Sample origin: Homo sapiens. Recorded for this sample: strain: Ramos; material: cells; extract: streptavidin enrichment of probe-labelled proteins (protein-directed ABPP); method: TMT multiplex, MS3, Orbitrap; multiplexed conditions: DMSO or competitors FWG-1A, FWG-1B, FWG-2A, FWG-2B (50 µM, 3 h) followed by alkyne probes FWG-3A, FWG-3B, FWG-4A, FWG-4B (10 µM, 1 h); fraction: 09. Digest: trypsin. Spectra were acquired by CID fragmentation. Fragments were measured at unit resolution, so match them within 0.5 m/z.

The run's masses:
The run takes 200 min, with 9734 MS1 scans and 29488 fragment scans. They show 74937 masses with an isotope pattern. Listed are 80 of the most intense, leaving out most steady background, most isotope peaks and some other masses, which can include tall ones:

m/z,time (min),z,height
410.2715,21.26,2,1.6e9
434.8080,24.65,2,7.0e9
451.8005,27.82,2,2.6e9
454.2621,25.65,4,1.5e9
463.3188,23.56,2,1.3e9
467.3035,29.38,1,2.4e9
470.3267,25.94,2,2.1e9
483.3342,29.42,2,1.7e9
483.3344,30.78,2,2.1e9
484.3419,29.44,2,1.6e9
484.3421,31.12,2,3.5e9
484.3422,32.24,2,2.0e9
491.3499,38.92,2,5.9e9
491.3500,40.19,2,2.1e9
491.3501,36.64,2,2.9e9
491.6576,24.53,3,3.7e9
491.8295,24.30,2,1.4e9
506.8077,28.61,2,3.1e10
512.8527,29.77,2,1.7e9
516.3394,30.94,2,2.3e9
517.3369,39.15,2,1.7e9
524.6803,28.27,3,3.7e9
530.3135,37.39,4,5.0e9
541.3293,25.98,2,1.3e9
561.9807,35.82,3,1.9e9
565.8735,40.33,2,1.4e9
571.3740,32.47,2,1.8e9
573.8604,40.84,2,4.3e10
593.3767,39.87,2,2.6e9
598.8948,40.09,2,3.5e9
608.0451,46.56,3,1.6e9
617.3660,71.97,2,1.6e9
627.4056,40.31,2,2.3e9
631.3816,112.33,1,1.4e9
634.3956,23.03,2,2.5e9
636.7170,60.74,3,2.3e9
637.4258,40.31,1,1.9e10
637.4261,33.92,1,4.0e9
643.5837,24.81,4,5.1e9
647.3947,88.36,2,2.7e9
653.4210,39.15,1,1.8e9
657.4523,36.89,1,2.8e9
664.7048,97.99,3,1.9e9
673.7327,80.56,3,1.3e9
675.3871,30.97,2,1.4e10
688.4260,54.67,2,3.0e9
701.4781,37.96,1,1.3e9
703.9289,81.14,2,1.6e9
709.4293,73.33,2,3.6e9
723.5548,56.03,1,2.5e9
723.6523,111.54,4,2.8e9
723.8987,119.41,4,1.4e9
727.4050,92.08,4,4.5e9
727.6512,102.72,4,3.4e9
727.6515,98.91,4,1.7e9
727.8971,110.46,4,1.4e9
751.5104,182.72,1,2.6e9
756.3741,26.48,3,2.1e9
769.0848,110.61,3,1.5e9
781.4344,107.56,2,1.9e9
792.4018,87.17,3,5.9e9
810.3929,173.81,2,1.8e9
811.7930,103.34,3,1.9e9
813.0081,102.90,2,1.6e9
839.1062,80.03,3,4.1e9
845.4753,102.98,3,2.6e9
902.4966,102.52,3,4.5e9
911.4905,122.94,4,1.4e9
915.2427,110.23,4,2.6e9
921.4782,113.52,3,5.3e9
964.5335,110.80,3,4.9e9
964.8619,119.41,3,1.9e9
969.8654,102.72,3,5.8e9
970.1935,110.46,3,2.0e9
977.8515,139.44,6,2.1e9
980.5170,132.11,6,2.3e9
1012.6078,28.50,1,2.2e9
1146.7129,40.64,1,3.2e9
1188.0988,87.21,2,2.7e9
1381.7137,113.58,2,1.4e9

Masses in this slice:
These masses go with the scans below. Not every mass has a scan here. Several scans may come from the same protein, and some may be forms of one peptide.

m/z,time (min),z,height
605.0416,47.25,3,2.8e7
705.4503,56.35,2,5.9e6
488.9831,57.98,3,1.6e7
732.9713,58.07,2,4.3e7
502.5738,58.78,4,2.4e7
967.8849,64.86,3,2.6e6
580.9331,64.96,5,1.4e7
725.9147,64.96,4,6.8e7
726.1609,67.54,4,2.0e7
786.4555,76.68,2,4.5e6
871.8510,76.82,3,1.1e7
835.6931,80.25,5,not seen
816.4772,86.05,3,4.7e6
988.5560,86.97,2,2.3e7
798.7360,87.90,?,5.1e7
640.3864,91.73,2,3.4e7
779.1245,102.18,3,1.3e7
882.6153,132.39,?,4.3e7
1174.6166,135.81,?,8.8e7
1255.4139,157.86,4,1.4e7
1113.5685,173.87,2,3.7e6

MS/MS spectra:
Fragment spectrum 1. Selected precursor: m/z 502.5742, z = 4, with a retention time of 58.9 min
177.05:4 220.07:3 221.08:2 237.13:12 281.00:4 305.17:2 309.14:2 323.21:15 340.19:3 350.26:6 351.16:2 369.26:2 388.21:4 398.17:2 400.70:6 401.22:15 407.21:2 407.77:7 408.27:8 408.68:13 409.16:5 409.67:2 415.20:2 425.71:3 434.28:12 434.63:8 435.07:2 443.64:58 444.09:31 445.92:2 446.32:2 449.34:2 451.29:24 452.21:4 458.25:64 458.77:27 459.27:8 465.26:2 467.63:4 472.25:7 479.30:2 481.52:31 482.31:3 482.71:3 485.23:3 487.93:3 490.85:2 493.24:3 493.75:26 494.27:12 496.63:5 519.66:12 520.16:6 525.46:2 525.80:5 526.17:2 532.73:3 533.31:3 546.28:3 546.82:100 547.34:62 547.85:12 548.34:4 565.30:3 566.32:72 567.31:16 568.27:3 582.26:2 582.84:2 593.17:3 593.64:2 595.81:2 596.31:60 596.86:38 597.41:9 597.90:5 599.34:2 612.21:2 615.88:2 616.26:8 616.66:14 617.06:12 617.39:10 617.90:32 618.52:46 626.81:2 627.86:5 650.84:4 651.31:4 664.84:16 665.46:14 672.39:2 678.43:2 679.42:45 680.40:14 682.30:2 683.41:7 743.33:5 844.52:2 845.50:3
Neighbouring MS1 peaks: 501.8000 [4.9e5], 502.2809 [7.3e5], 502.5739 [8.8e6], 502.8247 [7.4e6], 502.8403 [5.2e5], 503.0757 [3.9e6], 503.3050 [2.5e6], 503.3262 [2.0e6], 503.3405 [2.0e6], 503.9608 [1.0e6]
Proposed peptide: (+304.21)-K(+304.21)ILEVHIDK(+304.21)
Match confidence: 0.99
From: DnaJ homolog subfamily A member 1 (DNAJA1, P31689)
What each peak is: 546.82 = b4 2+, 566.32 = y2, 458.25 = y5 2+, 596.31 = b5 2+, 443.64 = b6 3+, 679.42 = y3, 481.52 = b7 3+, 451.29 = y1, 567.31 = y2 13C, 664.84 = b6 2+, 680.40 = y3 13C, 408.68 = y4 2+, 434.28 = y1-NH3, 452.21 = y1 13C

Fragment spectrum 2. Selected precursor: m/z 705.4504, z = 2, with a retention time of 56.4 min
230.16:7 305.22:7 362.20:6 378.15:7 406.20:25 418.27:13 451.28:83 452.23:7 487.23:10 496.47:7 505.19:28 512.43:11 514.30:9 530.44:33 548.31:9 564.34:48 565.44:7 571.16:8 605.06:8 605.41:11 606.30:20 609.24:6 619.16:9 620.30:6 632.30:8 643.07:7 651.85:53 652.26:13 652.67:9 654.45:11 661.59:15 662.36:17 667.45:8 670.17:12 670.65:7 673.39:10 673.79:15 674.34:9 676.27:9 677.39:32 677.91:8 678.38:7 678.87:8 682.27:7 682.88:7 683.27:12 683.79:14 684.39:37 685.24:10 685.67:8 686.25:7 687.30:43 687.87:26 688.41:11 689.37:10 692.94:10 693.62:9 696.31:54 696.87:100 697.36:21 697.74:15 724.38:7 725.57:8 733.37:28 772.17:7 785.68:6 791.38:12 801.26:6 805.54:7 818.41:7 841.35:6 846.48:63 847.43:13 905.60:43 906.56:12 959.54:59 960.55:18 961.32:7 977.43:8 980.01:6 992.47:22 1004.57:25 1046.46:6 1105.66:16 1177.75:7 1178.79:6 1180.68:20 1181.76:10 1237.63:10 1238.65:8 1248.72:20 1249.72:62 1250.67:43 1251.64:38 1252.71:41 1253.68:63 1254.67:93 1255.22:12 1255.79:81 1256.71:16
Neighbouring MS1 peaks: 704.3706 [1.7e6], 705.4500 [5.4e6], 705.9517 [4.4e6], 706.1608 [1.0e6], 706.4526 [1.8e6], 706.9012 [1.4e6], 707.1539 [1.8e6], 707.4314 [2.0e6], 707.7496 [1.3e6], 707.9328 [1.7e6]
Proposed peptide: (+304.21)-TVNNLLK(+304.21)
Match confidence: 0.99
From: Ubiquitin carboxyl-terminal hydrolase 48 (USP48, Q86UV5) (or a close relative)
What each peak is: 696.87 = precursor-H2O 2+, 451.28 = y1, 846.48 = b5, 959.54 = b6, 564.34 = y2, 905.60 = y5, 677.39 = y3, 505.19 = b2, 733.37 = b4, 406.20 = b1, 1004.57 = y6, 960.55 = b6 13C, 847.43 = b5 13C, 906.56 = y5 13C, 791.38 = y4, 487.23 = b2-H2O, 452.23 = y1 13C, 818.41 = a5, 565.44 = y2 13C, 378.15 = a1

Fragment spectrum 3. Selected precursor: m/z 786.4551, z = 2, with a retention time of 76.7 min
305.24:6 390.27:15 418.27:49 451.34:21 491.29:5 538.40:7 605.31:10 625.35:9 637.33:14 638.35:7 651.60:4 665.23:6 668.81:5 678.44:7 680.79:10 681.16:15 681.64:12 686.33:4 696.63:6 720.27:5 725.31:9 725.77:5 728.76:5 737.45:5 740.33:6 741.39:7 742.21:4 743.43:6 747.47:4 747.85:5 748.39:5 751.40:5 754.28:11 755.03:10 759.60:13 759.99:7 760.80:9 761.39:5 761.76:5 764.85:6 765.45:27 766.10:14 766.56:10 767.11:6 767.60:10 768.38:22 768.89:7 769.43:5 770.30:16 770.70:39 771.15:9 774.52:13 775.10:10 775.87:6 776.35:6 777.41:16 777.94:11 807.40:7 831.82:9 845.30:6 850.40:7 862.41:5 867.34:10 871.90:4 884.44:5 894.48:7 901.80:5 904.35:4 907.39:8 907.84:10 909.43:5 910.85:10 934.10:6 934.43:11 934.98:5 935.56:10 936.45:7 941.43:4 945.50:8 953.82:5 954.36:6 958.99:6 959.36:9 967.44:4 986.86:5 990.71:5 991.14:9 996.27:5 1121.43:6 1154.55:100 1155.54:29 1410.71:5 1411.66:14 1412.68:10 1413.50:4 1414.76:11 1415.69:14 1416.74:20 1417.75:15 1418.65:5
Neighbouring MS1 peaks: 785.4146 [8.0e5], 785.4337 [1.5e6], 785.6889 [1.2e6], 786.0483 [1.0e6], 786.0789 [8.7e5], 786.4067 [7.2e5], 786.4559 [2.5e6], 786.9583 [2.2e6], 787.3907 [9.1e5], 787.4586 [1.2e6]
Proposed peptide: (+304.21)-LPYEQWK(+304.21)
Match confidence: 0.95
From: 6-phosphofructo-2-kinase/fructose-2,6-bisphosphatase 3 (PFKFB3, Q16875)
What each peak is: 1154.55 = y6, 418.27 = b1, 1155.54 = y6 13C, 765.45 = y3, 451.34 = y1, 777.41 = precursor-H2O 2+, 390.27 = a1, 637.33 = y2, 807.40 = b4, 678.44 = b3, 894.48 = y4, 638.35 = y2 13C, 748.39 = y3-NH3, 747.47 = y3-H2O

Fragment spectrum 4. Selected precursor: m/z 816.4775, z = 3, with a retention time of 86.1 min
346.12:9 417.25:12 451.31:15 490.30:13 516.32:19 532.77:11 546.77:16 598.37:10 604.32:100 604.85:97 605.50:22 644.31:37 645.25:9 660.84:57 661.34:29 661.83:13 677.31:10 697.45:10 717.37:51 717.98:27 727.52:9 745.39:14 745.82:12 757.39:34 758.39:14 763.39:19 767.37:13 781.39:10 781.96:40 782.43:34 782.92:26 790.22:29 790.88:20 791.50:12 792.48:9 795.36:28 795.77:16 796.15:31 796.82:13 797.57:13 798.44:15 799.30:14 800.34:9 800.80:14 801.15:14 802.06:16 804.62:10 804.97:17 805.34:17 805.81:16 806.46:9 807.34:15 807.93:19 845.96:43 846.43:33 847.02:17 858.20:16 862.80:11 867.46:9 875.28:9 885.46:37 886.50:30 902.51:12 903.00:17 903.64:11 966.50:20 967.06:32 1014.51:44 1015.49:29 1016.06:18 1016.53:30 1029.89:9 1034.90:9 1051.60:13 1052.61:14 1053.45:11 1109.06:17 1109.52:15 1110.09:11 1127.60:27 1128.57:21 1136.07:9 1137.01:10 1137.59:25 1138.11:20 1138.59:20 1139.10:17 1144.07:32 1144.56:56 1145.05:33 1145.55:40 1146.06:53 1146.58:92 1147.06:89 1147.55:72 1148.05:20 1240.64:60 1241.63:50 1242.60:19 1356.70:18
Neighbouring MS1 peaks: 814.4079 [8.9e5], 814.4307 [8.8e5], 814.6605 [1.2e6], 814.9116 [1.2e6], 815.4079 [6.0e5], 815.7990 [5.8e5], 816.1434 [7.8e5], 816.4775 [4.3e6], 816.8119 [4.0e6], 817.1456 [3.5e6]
Proposed peptide: (+304.21)-K(+304.21)QNLDLLEQLQVANGR
Match confidence: 0.99
From: TBC1 domain family member 1 (TBC1D1, Q86TI0)
What each peak is: 604.32 = b5 2+, 1240.64 = y11, 660.84 = b6 2+, 717.37 = b7 2+, 1241.63 = y11 13C, 1014.51 = y9, 845.96 = b9 2+, 781.96 = b8 2+, 885.46 = y8, 644.31 = y6, 757.39 = y7, 967.06 = b11 2+, 1016.53 = b12 2+, 1015.49 = y9 13C, 1127.60 = y10, 1137.59 = b15 2+, 1128.57 = y10 13C, 516.32 = y5, 903.00 = b10 2+, 546.77 = b4 2+, 758.39 = y7 13C, 1051.60 = b13 2+, 490.30 = b3 2+, 417.25 = y4, 346.12 = y3, 645.25 = y6 13C

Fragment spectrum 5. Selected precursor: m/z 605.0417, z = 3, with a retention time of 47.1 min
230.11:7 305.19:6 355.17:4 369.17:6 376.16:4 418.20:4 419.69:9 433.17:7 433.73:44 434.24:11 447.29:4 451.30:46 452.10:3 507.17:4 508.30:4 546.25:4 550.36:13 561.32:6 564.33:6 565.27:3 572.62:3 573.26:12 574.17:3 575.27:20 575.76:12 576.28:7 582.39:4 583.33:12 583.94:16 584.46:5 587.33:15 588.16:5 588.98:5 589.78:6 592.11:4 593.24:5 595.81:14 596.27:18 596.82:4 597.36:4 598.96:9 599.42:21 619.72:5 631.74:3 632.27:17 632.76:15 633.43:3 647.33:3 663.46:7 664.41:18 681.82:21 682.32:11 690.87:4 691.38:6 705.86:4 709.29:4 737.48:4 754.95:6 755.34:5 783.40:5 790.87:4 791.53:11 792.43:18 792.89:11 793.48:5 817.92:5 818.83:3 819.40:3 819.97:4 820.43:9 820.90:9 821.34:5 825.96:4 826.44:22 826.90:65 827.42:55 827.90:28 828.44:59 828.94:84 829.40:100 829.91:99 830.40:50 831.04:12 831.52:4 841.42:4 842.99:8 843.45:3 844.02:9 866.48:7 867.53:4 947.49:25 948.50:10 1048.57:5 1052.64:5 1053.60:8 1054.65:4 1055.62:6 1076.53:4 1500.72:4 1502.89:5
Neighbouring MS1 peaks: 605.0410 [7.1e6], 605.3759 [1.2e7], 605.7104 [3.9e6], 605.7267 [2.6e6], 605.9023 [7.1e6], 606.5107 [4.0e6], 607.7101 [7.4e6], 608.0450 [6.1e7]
Proposed peptide: (+304.21)-K(+304.21)EPWNVK(+304.21)
Match confidence: 0.95
From: Zinc finger protein 492 (ZNF492, Q9P255) (or a close relative)
What each peak is: 451.30 = y1, 433.73 = b2 2+, 947.49 = y5, 681.82 = b6 2+, 599.42 = precursor-H2O 3+, 575.27 = b4 2+, 664.41 = y3, 632.27 = b5 2+, 550.36 = y2, 948.50 = y5 13C, 866.48 = b2, 737.48 = b1, 1076.53 = y6, 867.53 = b2 13C, 452.10 = y1 13C

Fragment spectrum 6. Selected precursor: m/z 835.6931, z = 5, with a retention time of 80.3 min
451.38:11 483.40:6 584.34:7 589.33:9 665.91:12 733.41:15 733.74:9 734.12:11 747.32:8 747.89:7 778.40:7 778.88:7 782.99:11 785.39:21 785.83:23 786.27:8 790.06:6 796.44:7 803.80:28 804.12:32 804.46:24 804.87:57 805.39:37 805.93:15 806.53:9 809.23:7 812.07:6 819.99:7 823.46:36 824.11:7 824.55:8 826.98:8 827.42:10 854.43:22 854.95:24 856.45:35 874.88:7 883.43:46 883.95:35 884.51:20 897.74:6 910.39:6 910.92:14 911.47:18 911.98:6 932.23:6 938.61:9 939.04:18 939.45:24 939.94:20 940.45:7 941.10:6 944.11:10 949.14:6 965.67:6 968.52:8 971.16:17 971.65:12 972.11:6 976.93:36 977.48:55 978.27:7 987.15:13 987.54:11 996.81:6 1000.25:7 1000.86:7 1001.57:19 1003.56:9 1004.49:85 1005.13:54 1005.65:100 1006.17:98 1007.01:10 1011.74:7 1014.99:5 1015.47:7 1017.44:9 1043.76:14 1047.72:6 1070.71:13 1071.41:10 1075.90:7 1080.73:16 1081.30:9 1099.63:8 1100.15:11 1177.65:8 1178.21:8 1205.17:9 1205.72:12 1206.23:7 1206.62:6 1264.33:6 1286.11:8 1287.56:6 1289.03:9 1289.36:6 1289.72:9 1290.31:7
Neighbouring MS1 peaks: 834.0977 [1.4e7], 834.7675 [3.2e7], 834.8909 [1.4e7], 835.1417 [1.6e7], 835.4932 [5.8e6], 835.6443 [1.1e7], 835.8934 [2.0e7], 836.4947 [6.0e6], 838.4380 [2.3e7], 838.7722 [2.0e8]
Proposed peptide: (+304.21)-VK(+304.21)ETTYYDVLGVK(+304.21)PNATQEELK(+304.21)K(+304.21)
Match confidence: 0.99
From: DnaJ homolog subfamily A member 1 (DNAJA1, P31689)
What each peak is: 804.87 = b8 2+, 883.43 = y2, 823.46 = y14 3+, 856.45 = y15 3+, 804.12 = b13 3+, 939.45 = b11 2+, 854.43 = b9 2+, 910.92 = b10 2+, 665.91 = b6 2+, 451.38 = y1, 1100.15 = y11 2+, 1205.17 = b13 2+, 1003.56 = y18 3+, 1177.65 = y13 2+, 965.67 = b3, 996.81 = y3

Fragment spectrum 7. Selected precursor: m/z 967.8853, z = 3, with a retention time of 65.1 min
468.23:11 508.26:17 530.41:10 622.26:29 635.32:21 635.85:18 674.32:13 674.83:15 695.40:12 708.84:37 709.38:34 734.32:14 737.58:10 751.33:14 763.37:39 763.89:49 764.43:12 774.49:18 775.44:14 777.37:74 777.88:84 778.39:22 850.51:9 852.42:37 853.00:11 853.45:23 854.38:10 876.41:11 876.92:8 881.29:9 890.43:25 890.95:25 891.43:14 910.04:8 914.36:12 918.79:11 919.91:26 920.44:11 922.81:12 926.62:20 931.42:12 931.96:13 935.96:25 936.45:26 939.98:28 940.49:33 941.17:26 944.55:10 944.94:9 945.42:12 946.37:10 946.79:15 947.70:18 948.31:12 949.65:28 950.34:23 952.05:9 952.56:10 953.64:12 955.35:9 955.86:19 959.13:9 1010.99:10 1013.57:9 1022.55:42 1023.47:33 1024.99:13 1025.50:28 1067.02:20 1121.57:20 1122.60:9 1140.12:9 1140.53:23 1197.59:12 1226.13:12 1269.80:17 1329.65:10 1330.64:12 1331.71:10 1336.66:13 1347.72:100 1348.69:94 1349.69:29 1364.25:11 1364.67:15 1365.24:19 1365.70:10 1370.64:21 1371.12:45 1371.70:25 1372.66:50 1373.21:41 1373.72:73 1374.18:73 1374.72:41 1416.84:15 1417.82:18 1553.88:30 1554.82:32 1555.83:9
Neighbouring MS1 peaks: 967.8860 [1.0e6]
Proposed peptide: (+304.21)-K(+304.21)LYGAQFHPEVGLTENGK(+304.21) isolated at M+1
Match confidence: 0.99
From: GMP synthase [glutamine-hydrolyzing] (GMPS, P49915)
What each peak is: 1347.72 = y10, 1348.69 = y10 13C, 777.88 = b8 2+, 1022.55 = y7, 708.84 = b7 2+, 852.42 = y5, 940.49 = b11 2+, 1023.47 = y7 13C, 1554.82 = b8 13C, 1553.88 = b8, 622.26 = y3, 890.95 = b10 2+, 635.32 = b6 2+, 1121.57 = y8, 1269.80 = b6, 508.26 = y2, 1416.84 = b7, 674.83 = y10 2+, 751.33 = y4, 1024.99 = b13 2+, 1197.59 = b16 2+, 1226.13 = b17 2+, 737.58 = b1, 944.55 = y15 2+, 850.51 = b2, 1013.57 = b3, 1140.12 = b15 2+, 1122.60 = y8 13C

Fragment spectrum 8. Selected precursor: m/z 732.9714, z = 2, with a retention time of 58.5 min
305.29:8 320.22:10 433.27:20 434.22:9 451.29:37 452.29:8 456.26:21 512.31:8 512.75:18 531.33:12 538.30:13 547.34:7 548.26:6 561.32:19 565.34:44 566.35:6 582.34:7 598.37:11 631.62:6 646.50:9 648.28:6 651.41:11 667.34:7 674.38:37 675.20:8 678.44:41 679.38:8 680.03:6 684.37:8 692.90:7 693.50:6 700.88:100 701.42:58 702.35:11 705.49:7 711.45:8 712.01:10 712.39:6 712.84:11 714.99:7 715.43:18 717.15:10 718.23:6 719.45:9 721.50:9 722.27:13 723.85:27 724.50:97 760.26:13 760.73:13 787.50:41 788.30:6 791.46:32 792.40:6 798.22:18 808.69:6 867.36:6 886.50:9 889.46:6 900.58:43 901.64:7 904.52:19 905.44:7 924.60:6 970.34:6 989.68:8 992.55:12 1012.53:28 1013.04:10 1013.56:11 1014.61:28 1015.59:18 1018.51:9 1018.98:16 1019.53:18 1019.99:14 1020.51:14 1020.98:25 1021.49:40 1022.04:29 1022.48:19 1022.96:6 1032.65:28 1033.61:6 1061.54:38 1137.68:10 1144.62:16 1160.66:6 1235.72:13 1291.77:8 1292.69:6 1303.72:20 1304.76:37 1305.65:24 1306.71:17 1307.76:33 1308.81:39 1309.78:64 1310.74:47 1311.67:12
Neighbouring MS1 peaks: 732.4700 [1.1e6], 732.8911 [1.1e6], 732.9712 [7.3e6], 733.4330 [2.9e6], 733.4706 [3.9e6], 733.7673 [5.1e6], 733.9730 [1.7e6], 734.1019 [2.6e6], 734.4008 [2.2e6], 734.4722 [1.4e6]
Proposed peptide: (+304.21)-QQLLLNK(+304.21)
Match confidence: 0.99
From: Rho guanine nucleotide exchange factor 18 (ARHGEF18, Q6ZSZ5) (or a close relative)
What each peak is: 565.34 = y2, 900.58 = b5, 678.44 = y3, 787.50 = b4, 451.29 = y1, 674.38 = b3, 791.46 = y4, 1014.61 = b6, 1032.65 = y6, 723.85 = precursor-H2O 2+, 433.27 = b1, 561.32 = b2, 904.52 = y5, 646.50 = a3, 679.38 = y3 13C, 675.20 = b3 13C, 452.29 = y1 13C, 905.44 = y5 13C, 547.34 = y2-H2O, 901.64 = b5 13C, 566.35 = y2 13C, 1033.61 = y6 13C, 792.40 = y4 13C, 788.30 = b4 13C

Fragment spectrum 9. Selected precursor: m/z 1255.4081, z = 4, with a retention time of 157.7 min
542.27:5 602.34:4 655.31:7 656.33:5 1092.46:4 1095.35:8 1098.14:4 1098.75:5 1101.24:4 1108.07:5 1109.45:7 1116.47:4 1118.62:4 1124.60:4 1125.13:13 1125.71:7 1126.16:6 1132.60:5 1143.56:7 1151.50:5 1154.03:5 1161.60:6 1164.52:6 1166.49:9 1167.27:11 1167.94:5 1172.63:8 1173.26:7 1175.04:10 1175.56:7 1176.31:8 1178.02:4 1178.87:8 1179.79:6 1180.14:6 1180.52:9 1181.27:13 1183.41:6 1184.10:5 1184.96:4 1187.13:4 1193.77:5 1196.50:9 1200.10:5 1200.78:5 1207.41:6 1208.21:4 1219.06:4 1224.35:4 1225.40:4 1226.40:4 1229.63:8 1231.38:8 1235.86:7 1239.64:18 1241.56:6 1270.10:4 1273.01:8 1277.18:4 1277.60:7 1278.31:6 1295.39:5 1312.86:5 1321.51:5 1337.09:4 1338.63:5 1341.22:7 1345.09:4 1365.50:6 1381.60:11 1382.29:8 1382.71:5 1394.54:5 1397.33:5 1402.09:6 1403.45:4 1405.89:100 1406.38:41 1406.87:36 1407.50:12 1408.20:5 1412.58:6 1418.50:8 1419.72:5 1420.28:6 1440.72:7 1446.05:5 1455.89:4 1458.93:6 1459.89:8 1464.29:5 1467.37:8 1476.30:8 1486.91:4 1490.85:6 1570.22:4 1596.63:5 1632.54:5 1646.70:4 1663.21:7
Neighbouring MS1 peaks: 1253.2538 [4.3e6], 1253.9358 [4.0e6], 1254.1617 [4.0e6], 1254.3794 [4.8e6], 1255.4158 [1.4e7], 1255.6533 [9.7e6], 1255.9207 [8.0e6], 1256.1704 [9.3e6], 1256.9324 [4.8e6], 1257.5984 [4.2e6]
Proposed peptide: none found

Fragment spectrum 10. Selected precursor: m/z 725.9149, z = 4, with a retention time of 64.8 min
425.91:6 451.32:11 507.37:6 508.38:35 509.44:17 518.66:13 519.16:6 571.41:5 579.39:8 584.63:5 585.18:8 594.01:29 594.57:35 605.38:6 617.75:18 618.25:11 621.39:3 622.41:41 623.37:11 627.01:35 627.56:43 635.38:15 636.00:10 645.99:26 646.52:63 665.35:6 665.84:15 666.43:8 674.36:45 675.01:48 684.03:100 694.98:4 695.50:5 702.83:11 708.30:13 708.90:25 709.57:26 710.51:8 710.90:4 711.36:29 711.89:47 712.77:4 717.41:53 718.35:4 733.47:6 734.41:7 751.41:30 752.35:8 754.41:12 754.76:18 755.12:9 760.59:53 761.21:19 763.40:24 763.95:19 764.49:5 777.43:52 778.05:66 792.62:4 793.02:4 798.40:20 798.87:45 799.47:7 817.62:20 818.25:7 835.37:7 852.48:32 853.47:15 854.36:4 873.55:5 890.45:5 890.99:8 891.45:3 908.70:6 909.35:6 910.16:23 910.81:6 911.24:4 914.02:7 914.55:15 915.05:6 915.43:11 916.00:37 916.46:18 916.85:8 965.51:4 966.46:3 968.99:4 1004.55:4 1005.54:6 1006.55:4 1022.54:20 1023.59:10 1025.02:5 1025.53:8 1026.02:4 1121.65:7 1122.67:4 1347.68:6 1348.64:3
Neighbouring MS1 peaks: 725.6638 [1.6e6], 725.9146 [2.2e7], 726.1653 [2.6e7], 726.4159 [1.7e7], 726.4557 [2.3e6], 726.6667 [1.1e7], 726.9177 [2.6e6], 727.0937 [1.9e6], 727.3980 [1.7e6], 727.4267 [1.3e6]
Proposed peptide: (+304.21)-K(+304.21)LYGAQFHPEVGLTENGK(+304.21)
Match confidence: 0.99
From: GMP synthase [glutamine-hydrolyzing] (GMPS, P49915)
What each peak is: 684.03 = b13 3+, 760.59 = b15 3+, 777.43 = b8 2+, 798.87 = b16 3+, 674.36 = y10 2+, 622.41 = y3, 916.00 = y14 2+, 508.38 = y2, 852.48 = y5, 751.41 = y4, 709.57 = a1, 708.90 = b7 2+, 1022.54 = y7, 853.47 = y5 13C, 635.38 = b6 2+, 451.32 = y1, 623.37 = y3 13C, 1023.59 = y7 13C, 752.35 = y4 13C, 890.99 = b10 2+, 1121.65 = y8, 1005.54 = y7-NH3, 1347.68 = y10, 733.47 = y4-H2O, 965.51 = y6, 1122.67 = y8 13C, 1004.55 = y7-H2O, 1006.55 = y7-NH3 13C, 966.46 = y6 13C, 1348.64 = y10 13C

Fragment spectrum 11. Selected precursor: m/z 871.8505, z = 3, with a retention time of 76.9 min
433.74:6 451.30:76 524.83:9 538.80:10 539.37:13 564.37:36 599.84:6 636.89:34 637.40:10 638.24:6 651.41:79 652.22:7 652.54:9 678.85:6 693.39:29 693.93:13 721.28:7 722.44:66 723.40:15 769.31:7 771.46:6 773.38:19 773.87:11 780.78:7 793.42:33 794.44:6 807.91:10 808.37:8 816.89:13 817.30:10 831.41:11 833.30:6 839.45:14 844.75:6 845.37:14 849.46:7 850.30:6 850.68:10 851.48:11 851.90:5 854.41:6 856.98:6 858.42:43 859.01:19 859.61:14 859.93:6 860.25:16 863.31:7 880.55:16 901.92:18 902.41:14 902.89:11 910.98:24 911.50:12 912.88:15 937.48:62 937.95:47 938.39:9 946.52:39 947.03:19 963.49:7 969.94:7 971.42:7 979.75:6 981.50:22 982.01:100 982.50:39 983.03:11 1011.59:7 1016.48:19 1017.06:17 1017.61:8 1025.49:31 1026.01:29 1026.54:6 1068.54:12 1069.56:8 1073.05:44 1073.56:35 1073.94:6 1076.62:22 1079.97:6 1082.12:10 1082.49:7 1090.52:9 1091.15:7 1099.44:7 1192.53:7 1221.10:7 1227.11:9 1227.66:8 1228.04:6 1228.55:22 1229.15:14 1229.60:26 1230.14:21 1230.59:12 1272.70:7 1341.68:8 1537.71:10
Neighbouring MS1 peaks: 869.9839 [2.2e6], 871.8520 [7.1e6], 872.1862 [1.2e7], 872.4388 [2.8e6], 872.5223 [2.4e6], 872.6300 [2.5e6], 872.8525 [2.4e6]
Proposed peptide: (+304.21)-EK(+304.21)PLPVIC(+57.02)STSAASLK(+304.21)
Match confidence: 0.99
From: Sex comb on midleg-like protein 2 (SCML2, Q9UQR0)
What each peak is: 982.01 = b13 2+, 651.41 = y3, 451.30 = y1, 722.44 = y4, 937.48 = b12-H2O 2+, 1073.05 = b15-H2O 2+, 946.52 = b12 2+, 564.37 = y2, 636.89 = b6 2+, 793.42 = y5, 1025.49 = b14 2+, 693.39 = b7 2+, 910.98 = b11 2+, 1076.62 = b4, 1228.55 = y9, 981.50 = y7, 773.38 = b8 2+, 880.55 = y6, 723.40 = y4 13C, 816.89 = b9 2+ or y13-H2O 2+, 1068.54 = y8, 807.91 = b9-H2O 2+, 538.80 = b4 2+, 1537.71 = y12, 1090.52 = y15 2+, 1069.56 = y8 13C, 1341.68 = y10, 652.22 = y3 13C, 849.46 = b2-NH3, 1272.70 = b6, 769.31 = y12 2+, 794.44 = y5 13C, 433.74 = b2 2+

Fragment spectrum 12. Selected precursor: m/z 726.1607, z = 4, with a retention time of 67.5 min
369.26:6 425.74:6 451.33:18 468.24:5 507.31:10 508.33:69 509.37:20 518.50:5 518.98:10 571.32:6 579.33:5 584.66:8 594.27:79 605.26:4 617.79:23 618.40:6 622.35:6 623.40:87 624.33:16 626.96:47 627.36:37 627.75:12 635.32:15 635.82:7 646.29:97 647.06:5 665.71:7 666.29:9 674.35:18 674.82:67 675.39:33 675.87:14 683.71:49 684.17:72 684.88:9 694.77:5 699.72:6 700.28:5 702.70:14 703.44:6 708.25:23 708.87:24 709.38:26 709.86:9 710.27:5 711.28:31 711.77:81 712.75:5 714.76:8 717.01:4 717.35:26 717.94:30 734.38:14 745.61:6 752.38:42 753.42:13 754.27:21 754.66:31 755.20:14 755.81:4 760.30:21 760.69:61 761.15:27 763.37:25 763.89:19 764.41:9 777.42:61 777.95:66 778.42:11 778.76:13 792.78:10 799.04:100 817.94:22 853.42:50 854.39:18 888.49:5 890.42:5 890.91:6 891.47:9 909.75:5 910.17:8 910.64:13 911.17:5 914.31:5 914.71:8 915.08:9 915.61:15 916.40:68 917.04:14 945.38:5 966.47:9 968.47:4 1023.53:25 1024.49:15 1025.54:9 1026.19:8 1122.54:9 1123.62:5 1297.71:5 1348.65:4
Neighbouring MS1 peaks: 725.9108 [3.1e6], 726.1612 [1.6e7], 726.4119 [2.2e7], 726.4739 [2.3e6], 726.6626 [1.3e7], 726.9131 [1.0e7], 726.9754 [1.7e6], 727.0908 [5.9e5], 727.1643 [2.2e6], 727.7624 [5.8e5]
Against scan 10, this peptide measures about 0.98 Da heavier. Shared peaks include that scan's b6 2+, b7 2+, b15 3+, b16 3+, y1, y2, y10 2+ and y14 2+.
Proposed peptide: (+304.21)-K(+304.21)LYGAQFHPEVGLTEN(+0.98)GK(+304.21)
Match confidence: 0.98
From: GMP synthase [glutamine-hydrolyzing] (GMPS, P49915)
What each peak is: 799.04 = b16 3+, 646.29 = b12 3+, 623.40 = y3, 594.27 = b10 3+, 508.33 = y2, 916.40 = y14 2+, 674.82 = y10 2+, 777.95 = b8 2+, 760.69 = b15 3+, 853.42 = y5, 752.38 = y4, 627.36 = b11 3+, 1023.53 = y7, 708.87 = b7 2+, 509.37 = y2 13C, 854.39 = y5 13C, 451.33 = y1, 624.33 = y3 13C, 1024.49 = y7 13C, 635.32 = b6 2+, 734.38 = y4-H2O or y11-H2O 2+, 753.42 = y4 13C, 507.31 = b3 2+, 1122.54 = y8, 966.47 = y6, 425.74 = b2 2+, 571.32 = b5 2+, 369.26 = b1 2+, 890.42 = b10 2+, 1348.65 = y10, 968.47 = b12 2+

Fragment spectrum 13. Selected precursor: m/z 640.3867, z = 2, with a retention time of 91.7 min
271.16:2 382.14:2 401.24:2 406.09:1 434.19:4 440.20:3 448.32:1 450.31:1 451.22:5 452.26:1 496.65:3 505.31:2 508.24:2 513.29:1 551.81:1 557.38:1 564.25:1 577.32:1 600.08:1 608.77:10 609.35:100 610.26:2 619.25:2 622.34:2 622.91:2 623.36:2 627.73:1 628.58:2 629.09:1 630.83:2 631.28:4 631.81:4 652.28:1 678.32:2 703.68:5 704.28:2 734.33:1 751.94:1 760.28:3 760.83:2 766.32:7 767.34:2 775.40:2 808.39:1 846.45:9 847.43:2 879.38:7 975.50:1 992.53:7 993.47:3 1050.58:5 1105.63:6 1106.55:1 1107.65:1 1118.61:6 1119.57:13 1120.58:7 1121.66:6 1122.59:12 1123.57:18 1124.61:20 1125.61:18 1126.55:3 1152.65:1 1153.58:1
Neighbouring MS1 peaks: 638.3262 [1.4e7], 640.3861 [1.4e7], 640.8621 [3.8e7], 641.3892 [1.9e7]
Proposed peptide: (+304.21)-EAFNLLLR
Match confidence: 0.90
From: Dehydrogenase/reductase SDR family member 13 (DHRS13, Q6UX07)
What each peak is: 846.45 = y7, 766.32 = b4, 879.38 = b5, 992.53 = b6, 1105.63 = b7, 434.19 = b1, 631.28 = precursor-H2O 2+, 993.47 = b6 13C, 775.40 = y6, 767.34 = b4 13C, 847.43 = y7 13C, 1106.55 = b7 13C

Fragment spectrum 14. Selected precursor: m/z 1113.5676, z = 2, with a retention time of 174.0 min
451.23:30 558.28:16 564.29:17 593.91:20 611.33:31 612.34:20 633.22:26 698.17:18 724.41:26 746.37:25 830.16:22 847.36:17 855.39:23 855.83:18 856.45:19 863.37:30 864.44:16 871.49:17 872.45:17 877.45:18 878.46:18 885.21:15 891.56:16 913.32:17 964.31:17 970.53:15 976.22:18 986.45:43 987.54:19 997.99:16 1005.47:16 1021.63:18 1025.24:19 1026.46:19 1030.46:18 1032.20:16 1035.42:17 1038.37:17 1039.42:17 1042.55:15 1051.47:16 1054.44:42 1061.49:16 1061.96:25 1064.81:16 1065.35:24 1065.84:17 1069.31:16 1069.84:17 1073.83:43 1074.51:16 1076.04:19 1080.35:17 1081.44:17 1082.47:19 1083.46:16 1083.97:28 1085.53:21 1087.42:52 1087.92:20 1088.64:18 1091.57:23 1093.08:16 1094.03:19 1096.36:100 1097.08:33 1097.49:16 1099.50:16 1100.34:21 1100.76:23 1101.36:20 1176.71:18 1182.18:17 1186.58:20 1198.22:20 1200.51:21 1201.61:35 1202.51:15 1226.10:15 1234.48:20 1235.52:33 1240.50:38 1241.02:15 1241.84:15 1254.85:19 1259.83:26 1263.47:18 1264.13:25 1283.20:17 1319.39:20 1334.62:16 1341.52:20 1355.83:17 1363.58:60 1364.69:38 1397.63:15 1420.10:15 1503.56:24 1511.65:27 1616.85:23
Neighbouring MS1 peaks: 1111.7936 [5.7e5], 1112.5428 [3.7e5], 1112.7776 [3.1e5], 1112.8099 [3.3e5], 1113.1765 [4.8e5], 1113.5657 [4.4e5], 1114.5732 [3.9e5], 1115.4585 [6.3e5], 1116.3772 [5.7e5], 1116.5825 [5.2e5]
Proposed peptide: (+42.01)-STTLLSAFYDVDFLC(+57.02)K(+304.21)
Match confidence: 0.90
From: mRNA decay activator protein ZFP36L2 (ZFP36L2, P47974)
What each peak is: 1363.58 = y8, 986.45 = y5, 1240.50 = b11, 1364.69 = y8 13C, 611.33 = y2, 451.23 = y1, 863.37 = b8, 724.41 = y3, 1200.51 = y7, 1085.53 = y6, 987.54 = y5 13C, 871.49 = y4, 558.28 = b5, 864.44 = b8 13C, 891.56 = y12 2+

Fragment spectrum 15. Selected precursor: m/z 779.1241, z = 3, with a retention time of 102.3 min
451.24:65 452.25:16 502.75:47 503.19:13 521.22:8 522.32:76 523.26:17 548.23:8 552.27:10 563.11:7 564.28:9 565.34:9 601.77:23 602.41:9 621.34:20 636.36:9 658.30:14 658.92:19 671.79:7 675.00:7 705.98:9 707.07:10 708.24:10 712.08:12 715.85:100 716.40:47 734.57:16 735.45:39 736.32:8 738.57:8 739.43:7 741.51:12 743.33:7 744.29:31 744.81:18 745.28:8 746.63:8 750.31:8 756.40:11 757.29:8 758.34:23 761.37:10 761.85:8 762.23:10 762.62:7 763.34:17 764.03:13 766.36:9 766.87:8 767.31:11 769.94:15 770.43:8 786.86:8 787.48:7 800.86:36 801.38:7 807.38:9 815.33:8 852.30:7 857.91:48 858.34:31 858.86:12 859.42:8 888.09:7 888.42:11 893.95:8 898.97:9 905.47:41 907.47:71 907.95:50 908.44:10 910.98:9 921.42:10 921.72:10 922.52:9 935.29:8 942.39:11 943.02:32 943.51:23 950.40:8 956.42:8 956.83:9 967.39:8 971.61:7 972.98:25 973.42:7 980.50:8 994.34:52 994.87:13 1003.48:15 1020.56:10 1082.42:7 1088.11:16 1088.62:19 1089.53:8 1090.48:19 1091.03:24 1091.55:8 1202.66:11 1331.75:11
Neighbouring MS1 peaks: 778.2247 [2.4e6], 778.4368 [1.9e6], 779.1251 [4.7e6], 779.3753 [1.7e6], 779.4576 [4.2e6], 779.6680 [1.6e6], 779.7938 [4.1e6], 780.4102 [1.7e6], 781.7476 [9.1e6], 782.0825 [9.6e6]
Proposed peptide: (+304.21)-SRPPFDVVIDGLNVAK(+304.21)
Match confidence: 0.99
From: Mitochondrial ribonuclease P catalytic subunit (PRORP, O15091)
What each peak is: 715.85 = b10 2+, 522.32 = y2, 907.47 = b14 2+, 451.24 = y1, 857.91 = b13 2+, 502.75 = b6 2+, 905.47 = y6, 735.45 = y4, 800.86 = b12 2+, 943.02 = b15 2+, 744.29 = b11 2+, 972.98 = y15 2+, 601.77 = b8 2+, 621.34 = y3, 523.26 = y2 13C, 452.25 = y1 13C, 1003.48 = y7-NH3, 658.30 = b9 2+, 1202.66 = b8, 1331.75 = y10, 552.27 = b7 2+, 1020.56 = y7, 736.32 = y4 13C, 548.23 = b2

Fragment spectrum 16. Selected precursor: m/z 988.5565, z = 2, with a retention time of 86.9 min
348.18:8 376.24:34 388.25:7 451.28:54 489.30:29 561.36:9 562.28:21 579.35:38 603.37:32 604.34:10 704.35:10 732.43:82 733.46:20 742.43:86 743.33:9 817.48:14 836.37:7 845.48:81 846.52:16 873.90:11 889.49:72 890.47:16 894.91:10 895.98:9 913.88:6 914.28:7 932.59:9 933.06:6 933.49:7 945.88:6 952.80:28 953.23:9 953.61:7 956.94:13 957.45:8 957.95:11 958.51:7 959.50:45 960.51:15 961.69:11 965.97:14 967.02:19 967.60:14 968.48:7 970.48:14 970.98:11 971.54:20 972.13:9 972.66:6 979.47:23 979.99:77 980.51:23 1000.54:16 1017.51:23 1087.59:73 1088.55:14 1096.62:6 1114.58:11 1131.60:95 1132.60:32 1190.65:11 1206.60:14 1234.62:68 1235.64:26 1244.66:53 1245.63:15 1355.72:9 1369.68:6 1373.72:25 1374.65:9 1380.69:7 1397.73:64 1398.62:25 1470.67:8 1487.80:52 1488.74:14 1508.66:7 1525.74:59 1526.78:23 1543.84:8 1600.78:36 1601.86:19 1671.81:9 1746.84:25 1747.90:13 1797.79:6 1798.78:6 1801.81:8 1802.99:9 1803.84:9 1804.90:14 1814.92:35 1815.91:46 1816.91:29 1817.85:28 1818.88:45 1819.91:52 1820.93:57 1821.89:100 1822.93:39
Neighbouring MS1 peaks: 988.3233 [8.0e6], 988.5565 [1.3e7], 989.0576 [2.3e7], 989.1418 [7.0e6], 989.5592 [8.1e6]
Proposed peptide: (+304.21)-ALNEINQFYQK(+304.21)
Match confidence: 0.99
From: Alpha-S2-casein (CSN1S2, P02663, Bos taurus), a common contaminant
What each peak is: 1131.60 = y6, 742.43 = y3, 732.43 = b4, 845.48 = b5, 979.99 = precursor-H2O 2+, 1087.59 = b7, 889.49 = y4, 1234.62 = b8, 1397.73 = b9, 1525.74 = b10, 451.28 = y1, 1244.66 = y7, 1487.80 = y9, 959.50 = b6, 579.35 = y2, 1600.78 = y10, 376.24 = b1, 1132.60 = y6 13C, 603.37 = b3, 489.30 = b2, 1235.64 = b8 13C, 1398.62 = b9 13C, 1373.72 = y8, 1526.78 = b10 13C, 1017.51 = y5, 562.28 = y2-NH3, 733.46 = b4 13C, 1601.86 = y10 13C, 1000.54 = y5-NH3, 890.47 = y4 13C, 846.52 = b5 13C, 960.51 = b6 13C, 1245.63 = y7 13C, 1088.55 = b7 13C, 1488.74 = y9 13C, 817.48 = a5, 1114.58 = y6-NH3, 604.34 = b3 13C, 704.35 = a4, 1374.65 = y8 13C, 1355.72 = y8-H2O, 561.36 = y2-H2O, 743.33 = y3 13C, 348.18 = a1, 1470.67 = y9-NH3, 1380.69 = b9-NH3, 1508.66 = b10-NH3, 1369.68 = a9

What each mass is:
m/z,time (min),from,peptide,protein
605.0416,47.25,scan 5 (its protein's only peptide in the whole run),(+304.21)-K(+304.21)EPWNVK(+304.21),ZNF492 (or a close relative) (rests on one peptide)
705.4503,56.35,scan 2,(+304.21)-TVNNLLK(+304.21),USP48 (or a close relative)
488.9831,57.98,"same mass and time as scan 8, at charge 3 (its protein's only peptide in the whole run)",(+304.21)-QQLLLNK(+304.21),ARHGEF18 (or a close relative) (rests on one peptide)
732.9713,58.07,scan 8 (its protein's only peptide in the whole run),(+304.21)-QQLLLNK(+304.21),ARHGEF18 (or a close relative) (rests on one peptide)
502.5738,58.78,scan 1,(+304.21)-K(+304.21)ILEVHIDK(+304.21),DNAJA1
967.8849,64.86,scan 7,(+304.21)-K(+304.21)LYGAQFHPEVGLTENGK(+304.21) isolated at M+1,GMPS
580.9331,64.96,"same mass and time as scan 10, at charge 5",(+304.21)-K(+304.21)LYGAQFHPEVGLTENGK(+304.21),GMPS
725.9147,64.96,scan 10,(+304.21)-K(+304.21)LYGAQFHPEVGLTENGK(+304.21),GMPS
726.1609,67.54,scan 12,(+304.21)-K(+304.21)LYGAQFHPEVGLTEN(+0.98)GK(+304.21),GMPS
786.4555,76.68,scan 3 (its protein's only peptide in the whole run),(+304.21)-LPYEQWK(+304.21),PFKFB3 (rests on one peptide)
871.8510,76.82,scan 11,(+304.21)-EK(+304.21)PLPVIC(+57.02)STSAASLK(+304.21),SCML2
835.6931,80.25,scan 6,(+304.21)-VK(+304.21)ETTYYDVLGVK(+304.21)PNATQEELK(+304.21)K(+304.21),DNAJA1
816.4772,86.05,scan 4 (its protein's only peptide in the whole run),(+304.21)-K(+304.21)QNLDLLEQLQVANGR,TBC1D1 (rests on one peptide)
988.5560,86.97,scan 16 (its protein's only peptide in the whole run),(+304.21)-ALNEINQFYQK(+304.21),"CSN1S2 of Bos taurus, a contaminant (rests on one peptide)"
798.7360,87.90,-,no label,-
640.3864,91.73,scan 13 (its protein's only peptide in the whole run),(+304.21)-EAFNLLLR,DHRS13 (rests on one peptide)
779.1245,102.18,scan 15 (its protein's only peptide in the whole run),(+304.21)-SRPPFDVVIDGLNVAK(+304.21),PRORP (rests on one peptide)
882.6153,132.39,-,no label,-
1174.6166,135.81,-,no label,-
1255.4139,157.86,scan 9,no label,-
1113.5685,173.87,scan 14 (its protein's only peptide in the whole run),(+42.01)-STTLLSAFYDVDFLC(+57.02)K(+304.21),ZFP36L2 (rests on one peptide)

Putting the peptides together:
- Scans 1 and 6: 2 peptides of DnaJ homolog subfamily A member 1 (DNAJA1, P31689). These scans cover residues 2-24 and 206-214 of its 397 residues.